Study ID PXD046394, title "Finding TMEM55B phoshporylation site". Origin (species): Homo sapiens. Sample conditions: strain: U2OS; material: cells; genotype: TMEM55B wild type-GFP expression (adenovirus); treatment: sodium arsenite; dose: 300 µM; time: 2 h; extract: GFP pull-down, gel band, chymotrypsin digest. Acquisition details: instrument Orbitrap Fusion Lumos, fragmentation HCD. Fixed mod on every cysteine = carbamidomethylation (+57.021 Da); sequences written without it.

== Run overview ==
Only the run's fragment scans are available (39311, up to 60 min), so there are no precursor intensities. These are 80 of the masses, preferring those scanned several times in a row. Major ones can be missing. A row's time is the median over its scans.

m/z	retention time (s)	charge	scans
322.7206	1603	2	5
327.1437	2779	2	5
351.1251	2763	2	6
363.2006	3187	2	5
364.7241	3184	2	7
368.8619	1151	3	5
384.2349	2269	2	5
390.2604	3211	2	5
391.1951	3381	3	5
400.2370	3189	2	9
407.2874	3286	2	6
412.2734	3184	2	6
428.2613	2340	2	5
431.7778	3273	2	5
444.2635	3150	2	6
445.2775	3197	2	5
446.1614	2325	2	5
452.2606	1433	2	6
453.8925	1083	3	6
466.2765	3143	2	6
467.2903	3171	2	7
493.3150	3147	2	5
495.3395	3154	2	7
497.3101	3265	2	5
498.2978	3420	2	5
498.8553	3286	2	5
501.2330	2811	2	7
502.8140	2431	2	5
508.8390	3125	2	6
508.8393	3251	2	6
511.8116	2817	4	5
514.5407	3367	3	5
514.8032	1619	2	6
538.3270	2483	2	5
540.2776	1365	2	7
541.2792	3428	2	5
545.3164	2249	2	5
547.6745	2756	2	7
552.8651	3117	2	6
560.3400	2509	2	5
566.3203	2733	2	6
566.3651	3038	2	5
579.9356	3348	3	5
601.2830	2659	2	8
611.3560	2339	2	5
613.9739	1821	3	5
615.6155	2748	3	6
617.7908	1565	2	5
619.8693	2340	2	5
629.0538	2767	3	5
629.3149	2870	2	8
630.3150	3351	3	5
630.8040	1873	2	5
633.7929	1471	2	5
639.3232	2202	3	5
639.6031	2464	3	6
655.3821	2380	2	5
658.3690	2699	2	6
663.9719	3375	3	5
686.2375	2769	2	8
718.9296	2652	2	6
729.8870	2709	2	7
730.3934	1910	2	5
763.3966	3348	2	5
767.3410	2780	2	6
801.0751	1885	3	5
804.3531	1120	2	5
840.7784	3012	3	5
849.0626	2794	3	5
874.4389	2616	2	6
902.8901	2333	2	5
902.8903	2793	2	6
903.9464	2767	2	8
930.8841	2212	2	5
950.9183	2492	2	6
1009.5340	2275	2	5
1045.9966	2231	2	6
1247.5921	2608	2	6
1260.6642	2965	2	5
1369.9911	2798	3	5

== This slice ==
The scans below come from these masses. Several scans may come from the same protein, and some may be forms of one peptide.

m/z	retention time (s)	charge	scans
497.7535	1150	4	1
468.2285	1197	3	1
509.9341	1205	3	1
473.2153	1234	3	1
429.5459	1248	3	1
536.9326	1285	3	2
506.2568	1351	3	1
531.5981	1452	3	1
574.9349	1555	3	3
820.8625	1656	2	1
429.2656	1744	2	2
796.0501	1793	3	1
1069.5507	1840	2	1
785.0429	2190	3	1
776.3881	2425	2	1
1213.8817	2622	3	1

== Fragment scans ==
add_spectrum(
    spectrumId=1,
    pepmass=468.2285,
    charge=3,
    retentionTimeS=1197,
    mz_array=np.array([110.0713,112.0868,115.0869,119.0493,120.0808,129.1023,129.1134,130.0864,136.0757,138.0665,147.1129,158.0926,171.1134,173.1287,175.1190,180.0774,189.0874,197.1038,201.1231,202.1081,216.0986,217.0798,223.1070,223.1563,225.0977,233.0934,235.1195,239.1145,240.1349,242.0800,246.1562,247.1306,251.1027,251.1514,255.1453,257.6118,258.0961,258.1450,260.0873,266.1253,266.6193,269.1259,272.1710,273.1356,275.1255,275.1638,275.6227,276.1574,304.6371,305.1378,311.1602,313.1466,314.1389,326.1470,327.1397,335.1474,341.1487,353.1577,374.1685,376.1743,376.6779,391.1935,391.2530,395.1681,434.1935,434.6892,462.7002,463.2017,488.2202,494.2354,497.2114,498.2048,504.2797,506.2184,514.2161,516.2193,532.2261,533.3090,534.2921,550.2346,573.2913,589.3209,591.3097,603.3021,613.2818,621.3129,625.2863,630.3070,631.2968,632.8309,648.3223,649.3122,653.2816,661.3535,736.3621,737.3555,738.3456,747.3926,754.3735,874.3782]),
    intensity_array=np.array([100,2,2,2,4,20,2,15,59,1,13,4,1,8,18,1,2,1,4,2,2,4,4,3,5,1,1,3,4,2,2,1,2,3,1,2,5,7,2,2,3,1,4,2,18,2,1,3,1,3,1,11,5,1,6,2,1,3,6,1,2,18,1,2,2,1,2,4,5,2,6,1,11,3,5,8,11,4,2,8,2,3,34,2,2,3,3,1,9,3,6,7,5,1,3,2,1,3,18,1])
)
Call: HHTSSVYSISER
Estimated probability: 99%
Close rivals: none in contention
Protein: Dynamin-binding protein (DNMBP, Q6XZF7)
Labelled peaks: [(110.0713, "imm(H)"), (112.0868, "imm(R-NH3)"), (129.1134, "imm(R)"), (136.0757, "imm(Y)"), (138.0665, "b2²⁺"), (158.0926, "y1-NH3"), (173.1287, "internal SI-CO"), (175.1190, "y1"), (189.0874, "internal TS"), (201.1231, "internal SI"), (217.0798, "internal SE"), (223.1070, "internal YS-CO"), (233.0934, "internal YS-H2O"), (239.1145, "internal HT"), (247.1306, "a2"), (251.1027, "internal YS"), (266.6193, "b5-H2O²⁺"), (275.1255, "b2"), (275.6227, "b5²⁺"), (326.1470, "internal HTS"), (374.1685, "y3-NH3"), (376.1743, "b3"), (391.1935, "y3"), (463.2017, "b4"), (504.2797, "y4"), (532.2261, "b5-H2O"), (550.2346, "b5"), (591.3097, "y5"), (621.3129, "a6"), (631.2968, "b6-H2O"), (649.3122, "b6"), (736.3621, "y6-H2O"), (754.3735, "y6")]
Looks chimeric with: HSQYHVDGSLEK/3 at m/z 467.22, with y1 147.1129, b2 225.0977, y2 276.1574, b3 353.1577, b4 516.2193, y6 648.3223, b5 653.2816, y7 747.3926

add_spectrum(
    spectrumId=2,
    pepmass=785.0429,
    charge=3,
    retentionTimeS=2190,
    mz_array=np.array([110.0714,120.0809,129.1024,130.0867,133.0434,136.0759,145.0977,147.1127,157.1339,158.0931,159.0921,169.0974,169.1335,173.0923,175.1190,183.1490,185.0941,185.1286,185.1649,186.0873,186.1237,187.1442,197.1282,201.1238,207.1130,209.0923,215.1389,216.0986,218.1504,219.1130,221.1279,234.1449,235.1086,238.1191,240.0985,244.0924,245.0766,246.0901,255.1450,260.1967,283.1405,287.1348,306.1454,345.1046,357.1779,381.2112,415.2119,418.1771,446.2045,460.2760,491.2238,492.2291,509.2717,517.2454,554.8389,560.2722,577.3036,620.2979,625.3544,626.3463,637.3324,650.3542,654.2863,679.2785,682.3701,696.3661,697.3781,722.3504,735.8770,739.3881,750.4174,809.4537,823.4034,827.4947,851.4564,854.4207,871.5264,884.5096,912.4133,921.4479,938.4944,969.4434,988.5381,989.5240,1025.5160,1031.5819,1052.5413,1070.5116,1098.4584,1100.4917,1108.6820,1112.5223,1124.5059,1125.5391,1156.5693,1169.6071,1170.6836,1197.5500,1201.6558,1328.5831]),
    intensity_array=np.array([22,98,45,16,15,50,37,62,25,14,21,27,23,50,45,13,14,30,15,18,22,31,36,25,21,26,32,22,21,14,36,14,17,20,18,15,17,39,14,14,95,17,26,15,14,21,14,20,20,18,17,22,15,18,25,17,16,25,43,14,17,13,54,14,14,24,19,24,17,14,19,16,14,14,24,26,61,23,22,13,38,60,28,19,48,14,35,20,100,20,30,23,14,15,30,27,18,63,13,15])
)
Call: (pyro)-QRFPLGGDDEVMSSTLQQFSK
Estimated probability: 99%
Close rivals: none in contention
Protein: DCC-interacting protein 13-alpha (APPL1, Q9UKG1)
Labelled peaks: [(120.0809, "imm(F)"), (129.1024, "y1-H2O"), (130.0867, "y1-NH3"), (147.1127, "y1"), (234.1449, "y2"), (345.1046, "internal GGDD"), (381.2112, "y3"), (415.2119, "b3"), (491.2238, "internal QQFS"), (509.2717, "y4"), (620.2979, "y5-NH3"), (625.3544, "b5"), (637.3324, "y5"), (682.3701, "b6"), (722.3504, "b7-NH3"), (739.3881, "b7"), (750.4174, "y6"), (851.4564, "y7"), (854.4207, "b8"), (912.4133, "y17-H2O²⁺"), (921.4479, "y17²⁺"), (938.4944, "y8"), (969.4434, "b9"), (1025.5160, "y9"), (1112.5223, "y20-H2O²⁺"), (1156.5693, "y10"), (1197.5500, "b11"), (1328.5831, "b12")]
Looks chimeric with: TAMNVNEIFM(ox)AIAK/2 at m/z 784.89, with b2 173.0923, y2 218.1504, b4 418.1771, b5 517.2454, y7 809.4537, y9 1052.5413

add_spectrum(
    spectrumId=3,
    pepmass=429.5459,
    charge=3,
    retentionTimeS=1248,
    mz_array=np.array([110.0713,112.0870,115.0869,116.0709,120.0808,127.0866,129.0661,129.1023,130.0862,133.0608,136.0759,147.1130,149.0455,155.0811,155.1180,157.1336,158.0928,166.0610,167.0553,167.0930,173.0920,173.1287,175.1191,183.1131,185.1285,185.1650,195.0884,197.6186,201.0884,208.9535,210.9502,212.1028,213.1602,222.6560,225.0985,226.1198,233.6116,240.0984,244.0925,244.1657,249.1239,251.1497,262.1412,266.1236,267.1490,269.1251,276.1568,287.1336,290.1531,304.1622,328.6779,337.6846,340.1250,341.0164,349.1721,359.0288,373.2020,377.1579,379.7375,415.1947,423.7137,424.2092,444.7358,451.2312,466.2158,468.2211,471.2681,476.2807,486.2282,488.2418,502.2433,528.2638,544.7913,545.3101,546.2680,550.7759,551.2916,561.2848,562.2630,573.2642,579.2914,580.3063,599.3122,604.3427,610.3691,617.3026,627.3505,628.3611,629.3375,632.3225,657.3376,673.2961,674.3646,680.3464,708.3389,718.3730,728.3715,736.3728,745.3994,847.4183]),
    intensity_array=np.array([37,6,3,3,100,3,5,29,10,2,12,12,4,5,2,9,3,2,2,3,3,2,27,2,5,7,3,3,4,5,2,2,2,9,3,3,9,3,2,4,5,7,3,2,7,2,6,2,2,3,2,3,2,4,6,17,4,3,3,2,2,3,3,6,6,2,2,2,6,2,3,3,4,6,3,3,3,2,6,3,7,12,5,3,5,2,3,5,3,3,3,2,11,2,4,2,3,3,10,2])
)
Call: GHRDLEQFER
Estimated probability: 99%
Close rivals: none in contention
Protein: Dynamin-binding protein (DNMBP, Q6XZF7)
Labelled peaks: [(110.0713, "imm(H)"), (112.0870, "imm(R-NH3)"), (120.0808, "imm(F)"), (158.0928, "y1-NH3"), (167.0930, "a2"), (175.1191, "y1"), (195.0884, "b2"), (225.0985, "b4-NH3²⁺"), (226.1198, "y3²⁺"), (233.6116, "b4²⁺"), (287.1336, "y2-NH3"), (290.1531, "b5²⁺"), (304.1622, "y2"), (451.2312, "y3"), (466.2158, "b4"), (561.2848, "b5-H2O"), (579.2914, "b5"), (680.3464, "a6"), (708.3389, "b6")]

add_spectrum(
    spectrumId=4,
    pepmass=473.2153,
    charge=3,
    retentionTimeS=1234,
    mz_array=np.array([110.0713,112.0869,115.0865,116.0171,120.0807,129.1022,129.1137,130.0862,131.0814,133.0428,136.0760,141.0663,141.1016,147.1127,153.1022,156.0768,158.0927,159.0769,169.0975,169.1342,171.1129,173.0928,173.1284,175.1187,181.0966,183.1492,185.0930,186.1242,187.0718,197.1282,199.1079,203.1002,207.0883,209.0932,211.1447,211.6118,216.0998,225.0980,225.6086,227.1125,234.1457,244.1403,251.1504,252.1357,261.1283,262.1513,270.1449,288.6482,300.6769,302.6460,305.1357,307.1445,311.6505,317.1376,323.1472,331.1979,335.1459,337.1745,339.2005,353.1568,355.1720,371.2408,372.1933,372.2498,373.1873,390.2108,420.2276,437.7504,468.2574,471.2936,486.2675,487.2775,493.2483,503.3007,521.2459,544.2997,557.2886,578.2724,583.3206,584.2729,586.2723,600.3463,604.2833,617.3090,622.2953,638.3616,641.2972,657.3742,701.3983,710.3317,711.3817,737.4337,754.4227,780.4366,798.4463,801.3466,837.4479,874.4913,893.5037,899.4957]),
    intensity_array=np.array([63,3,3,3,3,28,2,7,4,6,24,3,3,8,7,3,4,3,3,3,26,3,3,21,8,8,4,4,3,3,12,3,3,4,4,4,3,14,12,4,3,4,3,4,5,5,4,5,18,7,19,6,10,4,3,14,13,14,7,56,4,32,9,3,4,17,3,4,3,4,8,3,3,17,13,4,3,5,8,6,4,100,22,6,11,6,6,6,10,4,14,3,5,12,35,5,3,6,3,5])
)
Call: SRQPDGCMDPVR
Estimated probability: 90%
Close rivals: none in contention
Protein: NEDD4-like E3 ubiquitin-protein ligase WWP1 (WWP1, Q9H0M0)
Labelled peaks: [(112.0869, "imm(R-NH3)"), (129.1137, "imm(R)"), (133.0428, "imm(C(cam))"), (158.0927, "y1-NH3"), (175.1187, "y1"), (186.1242, "y3²⁺"), (227.1125, "b2-NH3"), (244.1403, "b2"), (355.1720, "b3-NH3"), (371.2408, "y3"), (372.1933, "b3"), (468.2574, "y4-H2O"), (486.2675, "y4"), (584.2729, "b5"), (617.3090, "y5"), (641.2972, "b6")]
Looks chimeric with: HSQPATPTPLQSR/3 at m/z 473.92, with b2 225.0980, y2 262.1513, b3 353.1568, y3 390.2108, b5 521.2459, y5 600.3463, b6 622.2953, y6 701.3983, y7 798.4463, y8 899.4957

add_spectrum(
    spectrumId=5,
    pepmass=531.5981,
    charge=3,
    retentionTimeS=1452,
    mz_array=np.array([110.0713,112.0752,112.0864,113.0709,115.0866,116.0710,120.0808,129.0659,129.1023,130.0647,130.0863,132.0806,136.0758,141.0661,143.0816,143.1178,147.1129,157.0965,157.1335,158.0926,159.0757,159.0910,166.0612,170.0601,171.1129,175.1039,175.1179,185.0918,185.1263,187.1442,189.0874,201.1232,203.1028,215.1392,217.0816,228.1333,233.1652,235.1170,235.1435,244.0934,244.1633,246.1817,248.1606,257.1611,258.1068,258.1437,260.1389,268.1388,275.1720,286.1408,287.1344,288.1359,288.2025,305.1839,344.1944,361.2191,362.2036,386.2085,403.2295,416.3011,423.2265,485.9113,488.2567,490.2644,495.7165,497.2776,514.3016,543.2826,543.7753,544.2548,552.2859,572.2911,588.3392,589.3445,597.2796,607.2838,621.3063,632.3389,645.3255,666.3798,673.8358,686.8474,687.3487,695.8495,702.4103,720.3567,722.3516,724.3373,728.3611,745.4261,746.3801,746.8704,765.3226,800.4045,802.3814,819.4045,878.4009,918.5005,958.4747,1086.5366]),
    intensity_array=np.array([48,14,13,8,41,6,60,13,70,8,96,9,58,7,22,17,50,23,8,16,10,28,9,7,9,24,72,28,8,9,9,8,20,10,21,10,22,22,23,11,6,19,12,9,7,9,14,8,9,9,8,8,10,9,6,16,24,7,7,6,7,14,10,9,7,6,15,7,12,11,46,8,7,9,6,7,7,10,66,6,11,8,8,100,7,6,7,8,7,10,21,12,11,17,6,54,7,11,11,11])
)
Call: TTTWQRPTMESVR
Estimated probability: 99%
Close rivals: none in contention
Protein: NEDD4-like E3 ubiquitin-protein ligase WWP1 (WWP1, Q9H0M0)
Labelled peaks: [(112.0864, "imm(R-NH3)"), (158.0926, "y1-NH3"), (159.0910, "imm(W)"), (175.1179, "y1"), (185.0918, "b2-H2O"), (203.1028, "b2"), (257.1611, "y2-NH3"), (286.1408, "b3-H2O"), (344.1944, "y3-NH3"), (361.2191, "y3"), (488.2567, "y8²⁺"), (490.2644, "y4"), (543.2826, "y9-H2O²⁺"), (543.7753, "y9-NH3²⁺"), (552.2859, "y9²⁺"), (572.2911, "internal TWQR"), (621.3063, "y5"), (645.3255, "y10²⁺"), (686.8474, "y11-H2O²⁺"), (687.3487, "y11-H2O²⁺+i"), (695.8495, "y11²⁺"), (722.3516, "y6"), (746.3801, "y12²⁺"), (802.3814, "y7-NH3"), (819.4045, "y7"), (958.4747, "y8-NH3"), (1086.5366, "y9-NH3")]

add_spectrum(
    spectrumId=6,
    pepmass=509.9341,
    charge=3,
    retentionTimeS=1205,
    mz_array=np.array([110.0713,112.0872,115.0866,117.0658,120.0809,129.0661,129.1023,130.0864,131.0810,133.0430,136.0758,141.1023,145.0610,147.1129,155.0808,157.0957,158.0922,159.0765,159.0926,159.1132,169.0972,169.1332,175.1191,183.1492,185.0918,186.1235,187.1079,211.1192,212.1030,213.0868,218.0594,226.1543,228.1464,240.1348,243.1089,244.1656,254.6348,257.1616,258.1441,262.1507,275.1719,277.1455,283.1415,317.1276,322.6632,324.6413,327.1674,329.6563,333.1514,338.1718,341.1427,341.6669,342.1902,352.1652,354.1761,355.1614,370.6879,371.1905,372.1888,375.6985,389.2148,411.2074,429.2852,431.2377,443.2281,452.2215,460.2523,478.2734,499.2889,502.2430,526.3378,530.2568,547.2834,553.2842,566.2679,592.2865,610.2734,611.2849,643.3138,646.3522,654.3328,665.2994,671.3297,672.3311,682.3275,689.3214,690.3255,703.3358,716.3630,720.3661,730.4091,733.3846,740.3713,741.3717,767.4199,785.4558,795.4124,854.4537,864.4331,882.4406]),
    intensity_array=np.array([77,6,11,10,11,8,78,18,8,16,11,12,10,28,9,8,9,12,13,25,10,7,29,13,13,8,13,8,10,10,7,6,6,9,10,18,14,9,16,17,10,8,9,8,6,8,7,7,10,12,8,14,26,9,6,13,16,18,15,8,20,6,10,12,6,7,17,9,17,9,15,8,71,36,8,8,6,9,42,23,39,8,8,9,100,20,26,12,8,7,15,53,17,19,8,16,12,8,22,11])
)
Call: ARNPNELSVSANQK
Estimated probability: 99%
Close rivals: none in contention
Protein: Dynamin-binding protein (DNMBP, Q6XZF7)
Labelled peaks: [(112.0872, "imm(R-NH3)"), (129.1023, "y1-H2O"), (130.0864, "y1-NH3"), (147.1129, "y1"), (211.1192, "b2-NH3"), (228.1464, "b2"), (257.1616, "y2-H2O"), (258.1441, "y2-NH3"), (275.1719, "y2"), (277.1455, "b5²⁺"), (333.1514, "b6-NH3²⁺"), (341.6669, "b6²⁺"), (342.1902, "b3"), (372.1888, "y3-NH3"), (389.2148, "y3"), (443.2281, "y4-NH3"), (460.2523, "y4"), (530.2568, "y5-NH3"), (547.2834, "y5"), (553.2842, "b5"), (646.3522, "y6"), (654.3328, "a6"), (665.2994, "b6-NH3"), (682.3275, "b6"), (716.3630, "y7-NH3"), (720.3661, "y13-NH3²⁺"), (733.3846, "y7"), (767.4199, "a7"), (795.4124, "b7"), (854.4537, "a8"), (864.4331, "b8-H2O"), (882.4406, "b8")]

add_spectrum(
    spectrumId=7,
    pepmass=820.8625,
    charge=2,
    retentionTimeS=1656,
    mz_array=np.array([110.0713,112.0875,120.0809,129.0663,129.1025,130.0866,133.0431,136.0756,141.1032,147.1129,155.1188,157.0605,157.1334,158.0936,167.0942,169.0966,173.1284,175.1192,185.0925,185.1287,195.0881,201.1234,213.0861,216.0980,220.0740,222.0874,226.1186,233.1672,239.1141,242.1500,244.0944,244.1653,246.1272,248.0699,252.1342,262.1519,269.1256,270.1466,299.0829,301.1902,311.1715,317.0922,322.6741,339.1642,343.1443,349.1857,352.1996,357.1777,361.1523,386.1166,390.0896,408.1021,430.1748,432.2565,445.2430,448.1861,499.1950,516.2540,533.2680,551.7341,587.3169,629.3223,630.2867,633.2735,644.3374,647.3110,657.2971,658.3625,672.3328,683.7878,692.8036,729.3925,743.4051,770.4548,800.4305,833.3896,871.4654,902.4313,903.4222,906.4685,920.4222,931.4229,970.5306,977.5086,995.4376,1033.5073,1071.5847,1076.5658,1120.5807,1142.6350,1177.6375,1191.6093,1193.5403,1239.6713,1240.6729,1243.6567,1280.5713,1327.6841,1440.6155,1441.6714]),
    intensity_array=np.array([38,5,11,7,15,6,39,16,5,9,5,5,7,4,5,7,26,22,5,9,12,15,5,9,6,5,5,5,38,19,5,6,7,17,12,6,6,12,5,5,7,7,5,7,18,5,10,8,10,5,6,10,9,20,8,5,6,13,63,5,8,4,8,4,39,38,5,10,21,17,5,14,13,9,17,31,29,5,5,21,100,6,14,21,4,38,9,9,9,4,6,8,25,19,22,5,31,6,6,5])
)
Call: LSCSCISWNPSSSR
Estimated probability: 99%
Close rivals: none in contention
Protein: Nucleoporin SEH1 (SEH1L, Q96EE3)
Labelled peaks: [(112.0875, "imm(R-NH3)"), (133.0431, "imm(C(cam))"), (158.0936, "y1-NH3"), (173.1284, "a2"), (175.1192, "y1"), (201.1234, "b2"), (262.1519, "y2"), (343.1443, "b3-H2O"), (349.1857, "y3"), (361.1523, "b3"), (390.0896, "internal CSC-H2O"), (408.1021, "internal CSC"), (430.1748, "b4-H2O"), (448.1861, "b4"), (533.2680, "y5"), (630.2867, "y6-NH3"), (647.3110, "y6"), (833.3896, "y7"), (920.4222, "y8"), (1033.5073, "y9"), (1193.5403, "y10"), (1280.5713, "y11")]
Looks chimeric with: THIQDNHDGTYTVAYVPDVTGR/3 at m/z 820.39, with b2 239.1141, b3 352.1996, y4 432.2565, y6 644.3374, y7 743.4051, y8 906.4685, y9 977.5086

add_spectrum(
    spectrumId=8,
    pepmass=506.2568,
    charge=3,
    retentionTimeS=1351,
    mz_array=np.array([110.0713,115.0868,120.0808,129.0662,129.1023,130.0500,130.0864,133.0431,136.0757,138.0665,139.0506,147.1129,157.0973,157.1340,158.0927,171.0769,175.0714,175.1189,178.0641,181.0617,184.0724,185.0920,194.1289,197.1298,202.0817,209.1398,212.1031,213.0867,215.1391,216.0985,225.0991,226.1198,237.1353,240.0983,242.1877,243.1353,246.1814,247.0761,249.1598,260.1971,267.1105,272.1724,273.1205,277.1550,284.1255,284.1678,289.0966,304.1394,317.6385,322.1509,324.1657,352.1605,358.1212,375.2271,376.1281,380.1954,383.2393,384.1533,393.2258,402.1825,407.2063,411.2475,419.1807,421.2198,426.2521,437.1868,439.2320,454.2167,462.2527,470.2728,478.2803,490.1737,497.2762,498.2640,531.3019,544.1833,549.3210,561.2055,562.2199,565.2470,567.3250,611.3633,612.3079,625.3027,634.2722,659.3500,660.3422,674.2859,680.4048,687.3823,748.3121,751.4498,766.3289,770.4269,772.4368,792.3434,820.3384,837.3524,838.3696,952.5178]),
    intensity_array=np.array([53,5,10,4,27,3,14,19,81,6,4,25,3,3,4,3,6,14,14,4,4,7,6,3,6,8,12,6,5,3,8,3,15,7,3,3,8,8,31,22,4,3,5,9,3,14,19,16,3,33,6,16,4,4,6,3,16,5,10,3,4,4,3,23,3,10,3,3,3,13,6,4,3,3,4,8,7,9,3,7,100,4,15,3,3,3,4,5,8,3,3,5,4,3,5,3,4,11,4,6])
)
Call: YLCQSNALPSHVK
Estimated probability: 99%
Close rivals: none in contention
Protein: NEDD4-like E3 ubiquitin-protein ligase WWP1 (WWP1, Q9H0M0)
Labelled peaks: [(110.0713, "imm(H)"), (129.1023, "y1-H2O"), (130.0864, "y1-NH3"), (133.0431, "imm(C(cam))"), (136.0757, "imm(Y)"), (147.1129, "y1"), (157.0973, "internal PS-CO"), (184.0724, "internal SN-H2O"), (185.0920, "internal PS"), (202.0817, "internal SN"), (209.1398, "internal HV-CO"), (216.0985, "internal QS"), (225.0991, "internal SH"), (237.1353, "internal HV"), (246.1814, "y2"), (249.1598, "a2"), (273.1205, "internal SNA"), (277.1550, "b2"), (284.1678, "y5²⁺"), (289.0966, "internal CQ"), (304.1394, "internal PSH-H2O"), (322.1509, "internal PSH"), (324.1657, "internal SHV"), (358.1212, "internal CQS-H2O"), (376.1281, "internal CQS"), (383.2393, "y3"), (402.1825, "internal LCQ"), (419.1807, "b3-H2O"), (421.2198, "internal PSHV"), (437.1868, "b3"), (470.2728, "y4"), (490.1737, "internal CQSN"), (549.3210, "y5-H2O"), (565.2470, "b4"), (567.3250, "y5"), (634.2722, "b5-H2O"), (680.4048, "y6"), (748.3121, "b6-H2O"), (751.4498, "y7"), (766.3289, "b6"), (820.3384, "b7-NH3"), (837.3524, "b7"), (952.5178, "y9")]

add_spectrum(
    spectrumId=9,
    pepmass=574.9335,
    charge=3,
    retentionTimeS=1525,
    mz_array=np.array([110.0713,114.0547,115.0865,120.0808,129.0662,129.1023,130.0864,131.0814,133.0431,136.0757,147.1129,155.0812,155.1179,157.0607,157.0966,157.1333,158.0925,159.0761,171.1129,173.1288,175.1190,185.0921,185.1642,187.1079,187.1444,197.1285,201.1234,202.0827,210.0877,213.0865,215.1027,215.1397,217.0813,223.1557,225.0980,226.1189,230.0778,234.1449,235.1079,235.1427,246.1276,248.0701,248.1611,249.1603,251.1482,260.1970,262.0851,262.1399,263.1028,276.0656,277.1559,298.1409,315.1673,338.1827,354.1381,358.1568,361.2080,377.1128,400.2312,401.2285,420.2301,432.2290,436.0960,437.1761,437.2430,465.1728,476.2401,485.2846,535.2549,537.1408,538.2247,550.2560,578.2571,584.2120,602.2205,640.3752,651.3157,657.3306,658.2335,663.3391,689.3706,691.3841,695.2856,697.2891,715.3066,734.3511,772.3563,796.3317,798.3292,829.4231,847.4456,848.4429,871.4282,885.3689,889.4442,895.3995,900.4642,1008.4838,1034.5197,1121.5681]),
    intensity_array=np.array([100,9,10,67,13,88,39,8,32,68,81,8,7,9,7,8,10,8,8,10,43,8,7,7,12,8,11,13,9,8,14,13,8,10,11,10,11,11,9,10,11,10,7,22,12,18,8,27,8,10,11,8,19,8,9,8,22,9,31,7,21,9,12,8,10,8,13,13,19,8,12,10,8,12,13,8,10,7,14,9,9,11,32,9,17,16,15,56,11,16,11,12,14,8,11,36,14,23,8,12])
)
Call: M(ox)TESHLLVTCDCLK
Estimated probability: 99%
Close rivals: none in contention
Protein: DCC-interacting protein 13-alpha (APPL1, Q9UKG1)
Labelled peaks: [(110.0713, "imm(H)"), (129.1023, "y1-H2O"), (130.0864, "y1-NH3"), (133.0431, "imm(C(cam))"), (147.1129, "y1"), (185.0921, "b2-CH4SO"), (260.1970, "y2"), (338.1827, "internal SHL"), (354.1381, "internal ESH"), (358.1568, "b6²⁺"), (377.1128, "internal TCD"), (420.2301, "y3"), (436.0960, "internal CDC"), (535.2549, "y4"), (537.1408, "internal TCDC"), (538.2247, "b5-CH4SO"), (584.2120, "b5-H2O"), (602.2205, "b5"), (695.2856, "y5"), (697.2891, "b6-H2O"), (715.3066, "b6"), (796.3317, "y6"), (895.3995, "y7"), (1008.4838, "y8"), (1121.5681, "y9")]

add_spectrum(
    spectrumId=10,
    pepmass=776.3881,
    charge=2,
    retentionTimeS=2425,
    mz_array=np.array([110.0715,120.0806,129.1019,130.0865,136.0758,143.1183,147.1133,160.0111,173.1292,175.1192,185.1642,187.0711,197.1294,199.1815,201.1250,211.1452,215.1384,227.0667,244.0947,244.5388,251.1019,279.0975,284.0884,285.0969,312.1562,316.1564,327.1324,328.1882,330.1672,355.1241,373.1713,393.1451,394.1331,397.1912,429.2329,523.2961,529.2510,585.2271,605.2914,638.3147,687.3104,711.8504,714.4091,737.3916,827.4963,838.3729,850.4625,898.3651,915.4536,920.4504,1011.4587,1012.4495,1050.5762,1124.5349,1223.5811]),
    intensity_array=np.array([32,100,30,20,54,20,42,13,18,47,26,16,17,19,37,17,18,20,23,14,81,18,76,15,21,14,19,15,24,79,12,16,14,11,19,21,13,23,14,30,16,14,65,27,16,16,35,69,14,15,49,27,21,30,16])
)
Call: EN(-nh3)GAFTVLVDNYVK
Estimated probability: 70%
Close rivals: none in contention
Protein: Isoleucine--tRNA ligase, cytoplasmic (IARS1, P41252), if the peptide is right
Labelled peaks: [(120.0806, "imm(F)"), (129.1019, "y1-H2O"), (130.0865, "y1-NH3"), (136.0758, "imm(Y)"), (147.1133, "y1"), (173.1292, "internal TV-CO"), (201.1250, "internal TV"), (227.0667, "b2"), (284.0884, "b3"), (327.1324, "a4"), (328.1882, "internal LVD"), (355.1241, "b4"), (523.2961, "y4"), (585.2271, "b6-H2O"), (638.3147, "y5"), (737.3916, "y6"), (850.4625, "y7"), (1011.4587, "b10-H2O"), (1012.4495, "b10-NH3"), (1050.5762, "y9")]

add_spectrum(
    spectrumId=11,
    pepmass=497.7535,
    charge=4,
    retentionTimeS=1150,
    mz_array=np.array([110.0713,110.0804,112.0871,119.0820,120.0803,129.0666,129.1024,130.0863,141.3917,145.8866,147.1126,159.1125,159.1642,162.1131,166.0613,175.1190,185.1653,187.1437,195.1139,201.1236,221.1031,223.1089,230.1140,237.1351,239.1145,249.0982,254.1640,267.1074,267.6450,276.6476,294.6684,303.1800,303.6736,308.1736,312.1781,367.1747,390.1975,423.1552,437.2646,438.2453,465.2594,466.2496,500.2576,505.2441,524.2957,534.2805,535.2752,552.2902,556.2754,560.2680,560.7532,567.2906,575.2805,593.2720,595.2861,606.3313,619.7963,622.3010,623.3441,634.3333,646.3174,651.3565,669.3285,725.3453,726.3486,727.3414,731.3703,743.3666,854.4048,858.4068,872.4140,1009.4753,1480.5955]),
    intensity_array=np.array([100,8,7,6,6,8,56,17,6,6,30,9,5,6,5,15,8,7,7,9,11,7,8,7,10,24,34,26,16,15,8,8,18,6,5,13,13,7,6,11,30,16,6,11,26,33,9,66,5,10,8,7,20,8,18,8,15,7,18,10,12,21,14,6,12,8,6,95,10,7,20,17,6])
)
Call: RPPNSVVTQHEPAGQNEK
Estimated probability: 99%
Close rivals: none in contention
Protein: Cytoskeleton-associated protein 2 (CKAP2, Q8WWK9)
Labelled peaks: [(110.0713, "imm(H)"), (112.0871, "imm(R-NH3)"), (129.0666, "internal AG"), (129.1024, "y1-H2O"), (130.0863, "y1-NH3"), (147.1126, "y1"), (195.1139, "internal PP"), (201.1236, "internal VT"), (230.1140, "internal TQ"), (237.1351, "b2-NH3"), (239.1145, "internal HE-CO"), (249.0982, "internal HE-H2O"), (254.1640, "b2"), (267.1074, "internal HE"), (267.6450, "b5-H2O²⁺"), (276.6476, "b5²⁺"), (367.1747, "internal TQH"), (390.1975, "y3"), (437.2646, "a4"), (465.2594, "b4"), (505.2441, "y9²⁺"), (524.2957, "a5"), (534.2805, "b5-H2O"), (552.2902, "b5"), (560.2680, "y10-H2O²⁺"), (560.7532, "y10-NH3²⁺"), (575.2805, "y5"), (619.7963, "y11²⁺"), (634.3333, "b6-NH3"), (646.3174, "y6"), (651.3565, "b6"), (669.3285, "y12²⁺"), (725.3453, "y7-H2O"), (726.3486, "y7-NH3"), (743.3666, "y7"), (854.4048, "y8-H2O"), (872.4140, "y8"), (1009.4753, "y9")]

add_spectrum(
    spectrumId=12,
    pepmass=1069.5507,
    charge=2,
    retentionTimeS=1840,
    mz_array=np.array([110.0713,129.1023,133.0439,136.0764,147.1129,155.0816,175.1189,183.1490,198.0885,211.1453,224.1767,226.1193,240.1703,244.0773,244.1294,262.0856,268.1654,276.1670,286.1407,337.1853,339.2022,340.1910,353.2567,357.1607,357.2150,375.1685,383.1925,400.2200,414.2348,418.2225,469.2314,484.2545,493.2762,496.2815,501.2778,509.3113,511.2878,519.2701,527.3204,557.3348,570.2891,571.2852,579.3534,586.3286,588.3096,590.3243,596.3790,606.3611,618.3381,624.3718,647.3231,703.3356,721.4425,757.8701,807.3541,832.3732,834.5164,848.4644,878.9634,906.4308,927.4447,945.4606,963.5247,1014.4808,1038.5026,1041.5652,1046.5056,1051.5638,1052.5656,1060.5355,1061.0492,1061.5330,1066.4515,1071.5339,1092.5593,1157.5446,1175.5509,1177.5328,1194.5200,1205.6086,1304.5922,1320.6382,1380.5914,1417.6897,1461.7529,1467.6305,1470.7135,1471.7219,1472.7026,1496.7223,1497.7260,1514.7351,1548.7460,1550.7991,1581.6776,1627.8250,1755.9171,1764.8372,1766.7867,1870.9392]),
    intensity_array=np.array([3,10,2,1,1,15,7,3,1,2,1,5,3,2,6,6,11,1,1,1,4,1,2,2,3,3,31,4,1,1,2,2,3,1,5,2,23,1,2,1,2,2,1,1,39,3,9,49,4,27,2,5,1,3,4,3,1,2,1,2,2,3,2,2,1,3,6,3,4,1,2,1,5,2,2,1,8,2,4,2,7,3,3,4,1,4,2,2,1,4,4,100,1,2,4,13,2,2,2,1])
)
Call: PGIDKLPIEETLEDSPQTR
Estimated probability: 99%
Close rivals: none in contention
Protein: DCC-interacting protein 13-alpha (APPL1, Q9UKG1)
Labelled peaks: [(155.0816, "b2"), (175.1189, "y1"), (183.1490, "internal LP-CO"), (211.1453, "internal LP"), (226.1193, "internal PQ"), (240.1703, "a3"), (244.1294, "internal DK"), (268.1654, "b3"), (276.1670, "y2"), (286.1407, "internal GID"), (357.2150, "internal IDK"), (383.1925, "b4"), (414.2348, "internal GIDK"), (469.2314, "internal PIEE"), (484.2545, "y4-NH3"), (493.2762, "b5-H2O"), (501.2778, "y4"), (511.2878, "b5"), (571.2852, "y5-NH3"), (588.3096, "y5"), (596.3790, "a6"), (606.3611, "b6-H2O"), (624.3718, "b6"), (703.3356, "y6"), (757.8701, "y13²⁺"), (832.3732, "y7"), (834.5164, "b8"), (927.4447, "y8-H2O"), (945.4606, "y8"), (1046.5056, "y9"), (1061.0492, "p-NH3²⁺"), (1157.5446, "y10-H2O"), (1175.5509, "y10"), (1304.5922, "y11"), (1417.6897, "y12"), (1496.7223, "y13-H2O"), (1497.7260, "y13-H2O+i"), (1514.7351, "y13"), (1550.7991, "b14"), (1627.8250, "y14"), (1755.9171, "y15"), (1870.9392, "y16")]

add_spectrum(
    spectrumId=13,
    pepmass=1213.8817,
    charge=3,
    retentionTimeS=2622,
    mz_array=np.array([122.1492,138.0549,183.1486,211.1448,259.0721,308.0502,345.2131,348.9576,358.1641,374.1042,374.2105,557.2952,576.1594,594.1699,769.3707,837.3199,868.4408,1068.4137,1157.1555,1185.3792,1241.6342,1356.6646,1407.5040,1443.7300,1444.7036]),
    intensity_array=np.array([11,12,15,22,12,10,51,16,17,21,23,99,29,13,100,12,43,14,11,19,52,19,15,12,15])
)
Call: EM(ox)DSDIETMQQTIEDLEVASDPLYVPDPDPTK selected as M+2
Estimated probability: 60%
Close rivals: none in contention
Protein: DCC-interacting protein 13-alpha (APPL1, Q9UKG1), if the peptide is right
Labelled peaks: [(183.1486, "internal PL-CO"), (211.1448, "internal PL"), (259.0721, "b2-H2O"), (345.2131, "y3"), (374.1042, "b3-H2O"), (557.2952, "y5"), (576.1594, "b5-H2O"), (594.1699, "b5"), (769.3707, "y7"), (868.4408, "y8"), (1241.6342, "y11"), (1356.6646, "y12")]

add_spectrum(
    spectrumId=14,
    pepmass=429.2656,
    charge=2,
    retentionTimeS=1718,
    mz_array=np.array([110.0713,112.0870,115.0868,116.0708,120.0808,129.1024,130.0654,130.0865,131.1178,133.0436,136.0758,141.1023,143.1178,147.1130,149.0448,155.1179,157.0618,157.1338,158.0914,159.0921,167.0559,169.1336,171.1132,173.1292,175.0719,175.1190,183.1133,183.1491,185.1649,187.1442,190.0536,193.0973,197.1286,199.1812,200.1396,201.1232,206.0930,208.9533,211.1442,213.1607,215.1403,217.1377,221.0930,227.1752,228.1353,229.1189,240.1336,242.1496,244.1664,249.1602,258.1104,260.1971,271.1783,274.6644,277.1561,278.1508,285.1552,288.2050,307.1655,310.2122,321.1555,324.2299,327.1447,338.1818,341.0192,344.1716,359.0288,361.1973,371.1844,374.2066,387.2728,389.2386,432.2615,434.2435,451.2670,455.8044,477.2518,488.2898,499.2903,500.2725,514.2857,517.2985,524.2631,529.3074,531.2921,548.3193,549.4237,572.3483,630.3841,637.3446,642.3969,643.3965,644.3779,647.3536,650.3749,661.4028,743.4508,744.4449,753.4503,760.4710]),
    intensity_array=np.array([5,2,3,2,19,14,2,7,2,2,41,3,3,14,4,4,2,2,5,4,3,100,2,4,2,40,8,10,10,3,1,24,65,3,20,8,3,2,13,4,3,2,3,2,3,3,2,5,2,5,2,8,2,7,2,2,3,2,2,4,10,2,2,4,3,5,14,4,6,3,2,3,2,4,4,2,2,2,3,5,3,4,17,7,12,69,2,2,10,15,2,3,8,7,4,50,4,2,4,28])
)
Call: PVLPLYR
Estimated probability: 99%
Close rivals: none in contention
Protein: Dynamin-binding protein (DNMBP, Q6XZF7)
Labelled peaks: [(112.0870, "imm(R-NH3)"), (136.0758, "imm(Y)"), (158.0914, "y1-NH3"), (169.1336, "a2"), (175.1190, "y1"), (183.1491, "internal LP-CO"), (185.1649, "internal VL-CO"), (197.1286, "b2"), (211.1442, "internal LP"), (213.1607, "internal VL"), (249.1602, "internal LY-CO"), (274.6644, "y4²⁺"), (277.1561, "internal LY"), (310.2122, "b3"), (321.1555, "y2-NH3"), (324.2299, "internal LPL"), (338.1818, "y2"), (374.2066, "internal PLY"), (434.2435, "y3-NH3"), (451.2670, "y3"), (531.2921, "y4-NH3"), (548.3193, "y4"), (644.3779, "y5-NH3"), (661.4028, "y5"), (743.4508, "y6-NH3"), (760.4710, "y6")]

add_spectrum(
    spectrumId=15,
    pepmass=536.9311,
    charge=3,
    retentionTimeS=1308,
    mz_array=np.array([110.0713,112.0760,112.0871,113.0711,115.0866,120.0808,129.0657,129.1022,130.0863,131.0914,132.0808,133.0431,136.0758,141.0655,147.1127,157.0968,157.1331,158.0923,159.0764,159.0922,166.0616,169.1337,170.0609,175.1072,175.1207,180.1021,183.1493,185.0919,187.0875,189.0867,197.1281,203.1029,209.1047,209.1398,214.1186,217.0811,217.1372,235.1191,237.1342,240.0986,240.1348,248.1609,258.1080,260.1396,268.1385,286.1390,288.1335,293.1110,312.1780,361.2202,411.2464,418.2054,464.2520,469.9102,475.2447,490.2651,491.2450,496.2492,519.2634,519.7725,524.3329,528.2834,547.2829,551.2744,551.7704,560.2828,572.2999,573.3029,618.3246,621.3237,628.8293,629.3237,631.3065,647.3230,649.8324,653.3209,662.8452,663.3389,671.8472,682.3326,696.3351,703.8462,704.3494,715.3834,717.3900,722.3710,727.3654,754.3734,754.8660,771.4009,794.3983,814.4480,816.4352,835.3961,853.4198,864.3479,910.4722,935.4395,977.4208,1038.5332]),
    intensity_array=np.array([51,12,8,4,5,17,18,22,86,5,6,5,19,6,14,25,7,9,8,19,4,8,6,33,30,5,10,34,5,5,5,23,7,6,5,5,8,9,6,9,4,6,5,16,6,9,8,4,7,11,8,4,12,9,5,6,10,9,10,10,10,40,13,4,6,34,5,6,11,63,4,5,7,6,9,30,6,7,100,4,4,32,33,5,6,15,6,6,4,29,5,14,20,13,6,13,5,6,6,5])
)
Against scan 5, the neutral mass is about 16.00 Da heavier. The peaks in common include that scan's b2, y1, y3 and y4. Moved by the same mass, divided by the ion's charge: that scan's y7 to 835.3961, y8²⁺ to 496.2492, y9²⁺ to 560.2828, y10²⁺ to 653.3209, y11²⁺ to 703.8462.
Call: TTTWQRPTM(ox)ESVR
Estimated probability: 99%
Close rivals: none in contention
Protein: NEDD4-like E3 ubiquitin-protein ligase WWP1 (WWP1, Q9H0M0)
Labelled peaks: [(112.0871, "imm(R-NH3)"), (158.0923, "y1-NH3"), (159.0922, "imm(W)"), (175.1072, "a2"), (175.1207, "y1"), (185.0919, "b2-H2O"), (203.1029, "b2"), (286.1390, "b3-H2O"), (361.2202, "y3"), (418.2054, "y7²⁺"), (464.2520, "y8-CH4SO²⁺"), (490.2651, "y4"), (496.2492, "y8²⁺"), (528.2834, "y9-CH4SO²⁺"), (551.2744, "y9-H2O²⁺"), (551.7704, "y9-NH3²⁺"), (560.2828, "y9²⁺"), (573.3029, "y5-CH4SO"), (621.3237, "y10-CH4SO²⁺"), (653.3209, "y10²⁺"), (671.8472, "y11-CH4SO²⁺"), (703.8462, "y11²⁺"), (704.3494, "y11²⁺+i"), (722.3710, "y12-CH4SO²⁺"), (754.3734, "y12²⁺"), (771.4009, "y7-CH4SO"), (835.3961, "y7"), (853.4198, "b7-H2O")]

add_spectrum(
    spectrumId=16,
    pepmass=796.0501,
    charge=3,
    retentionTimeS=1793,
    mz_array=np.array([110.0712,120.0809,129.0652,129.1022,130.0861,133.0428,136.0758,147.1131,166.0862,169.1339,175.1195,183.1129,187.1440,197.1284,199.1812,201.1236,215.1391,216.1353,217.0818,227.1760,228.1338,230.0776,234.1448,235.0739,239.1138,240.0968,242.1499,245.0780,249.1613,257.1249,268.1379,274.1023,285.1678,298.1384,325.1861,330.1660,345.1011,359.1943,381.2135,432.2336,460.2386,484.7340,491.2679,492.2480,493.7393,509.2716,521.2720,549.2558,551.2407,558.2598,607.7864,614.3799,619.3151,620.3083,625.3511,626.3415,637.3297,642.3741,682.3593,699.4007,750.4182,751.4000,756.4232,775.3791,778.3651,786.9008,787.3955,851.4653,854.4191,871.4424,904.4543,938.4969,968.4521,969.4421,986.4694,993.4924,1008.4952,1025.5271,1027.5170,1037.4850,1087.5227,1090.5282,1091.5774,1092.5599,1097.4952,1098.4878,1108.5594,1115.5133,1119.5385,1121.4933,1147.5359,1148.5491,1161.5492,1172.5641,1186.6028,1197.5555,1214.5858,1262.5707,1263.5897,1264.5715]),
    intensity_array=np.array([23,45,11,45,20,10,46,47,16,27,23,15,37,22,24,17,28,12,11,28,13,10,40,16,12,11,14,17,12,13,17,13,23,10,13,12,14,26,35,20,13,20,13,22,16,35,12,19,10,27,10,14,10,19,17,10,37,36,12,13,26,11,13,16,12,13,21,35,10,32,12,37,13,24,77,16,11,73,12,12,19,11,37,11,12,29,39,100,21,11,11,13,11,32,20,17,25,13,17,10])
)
Relative to scan 2, the neutral mass is about 33.02 Da heavier. Shared peaks include that scan's y2, y3, y4, y5, y6, y7, y8 and y9.
Call: QRFPLGGDDEVM(ox)SSTLQQFSK
Estimated probability: 99%
Close rivals: none in contention
Protein: DCC-interacting protein 13-alpha (APPL1, Q9UKG1)
Labelled peaks: [(120.0809, "imm(F)"), (129.1022, "y1-H2O"), (130.0861, "y1-NH3"), (147.1131, "y1"), (187.1440, "internal TL-CO"), (197.1284, "internal TL-H2O"), (215.1391, "internal TL"), (216.1353, "y2-H2O"), (217.0818, "internal DE-CO"), (228.1338, "internal LGG"), (230.0776, "internal GGD"), (234.1448, "y2"), (235.0739, "internal M(ox)S"), (242.1499, "internal LQ"), (245.0780, "internal DE"), (257.1249, "internal QQ"), (268.1379, "b2-NH3"), (285.1678, "b2"), (325.1861, "internal PLGG"), (381.2135, "y3"), (432.2336, "b3"), (484.7340, "b9-H2O²⁺"), (492.2480, "y4-NH3"), (493.7393, "b9²⁺"), (509.2716, "y4"), (549.2558, "b10-H2O²⁺"), (558.2598, "b10²⁺"), (614.3799, "a5"), (619.3151, "y5-H2O"), (620.3083, "y5-NH3"), (625.3511, "b5-NH3"), (637.3297, "y5"), (642.3741, "b5"), (699.4007, "b6"), (750.4182, "y6"), (756.4232, "b7"), (851.4653, "y7"), (854.4191, "b8-NH3"), (871.4424, "b8"), (938.4969, "y8"), (968.4521, "b9-H2O"), (969.4421, "b9-NH3"), (986.4694, "b9"), (1008.4952, "y9-NH3"), (1025.5271, "y9"), (1087.5227, "a10"), (1097.4952, "b10-H2O"), (1098.4878, "b10-NH3"), (1108.5594, "y10-CH4SO"), (1115.5133, "b10"), (1172.5641, "y10"), (1197.5555, "b11-NH3"), (1214.5858, "b11")]

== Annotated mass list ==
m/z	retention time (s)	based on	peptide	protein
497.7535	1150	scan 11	RPPNSVVTQHEPAGQNEK	CKAP2
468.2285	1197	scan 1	HHTSSVYSISER	DNMBP
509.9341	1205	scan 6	ARNPNELSVSANQK	DNMBP
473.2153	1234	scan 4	SRQPDGCMDPVR	WWP1
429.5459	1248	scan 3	GHRDLEQFER	DNMBP
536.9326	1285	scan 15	TTTWQRPTM(ox)ESVR	WWP1
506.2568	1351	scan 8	YLCQSNALPSHVK	WWP1
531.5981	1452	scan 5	TTTWQRPTMESVR	WWP1
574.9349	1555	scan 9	M(ox)TESHLLVTCDCLK	APPL1
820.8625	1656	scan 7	LSCSCISWNPSSSR	SEH1L
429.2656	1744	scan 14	PVLPLYR	DNMBP
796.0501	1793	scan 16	QRFPLGGDDEVM(ox)SSTLQQFSK	APPL1
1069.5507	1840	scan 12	PGIDKLPIEETLEDSPQTR	APPL1
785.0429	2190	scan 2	(pyro)-QRFPLGGDDEVMSSTLQQFSK	APPL1
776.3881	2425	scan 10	EN(-nh3)GAFTVLVDNYVK (uncertain)	IARS1, if the peptide is right
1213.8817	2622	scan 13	EM(ox)DSDIETMQQTIEDLEVASDPLYVPDPDPTK selected as M+2 (uncertain)	APPL1, if the peptide is right

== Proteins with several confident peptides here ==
- Scans 1, 3, 6 and 14: 4 peptides of Dynamin-binding protein (DNMBP, Q6XZF7). These scans cover residues 474-480, 509-520, 1073-1082 and 1526-1539 of its 1577 residues.
- Scans 2, 9, 12 and 16: 3 peptides of DCC-interacting protein 13-alpha (APPL1, Q9UKG1). These scans cover residues 2-20, 71-91 and 540-553 of its 709 residues. Scan 13 may belong here too.
- Scans 4, 5, 8 and 15: 3 peptides of NEDD4-like E3 ubiquitin-protein ligase WWP1 (WWP1, Q9H0M0). These scans cover residues 329-340, 406-418 and 556-568 of its 922 residues.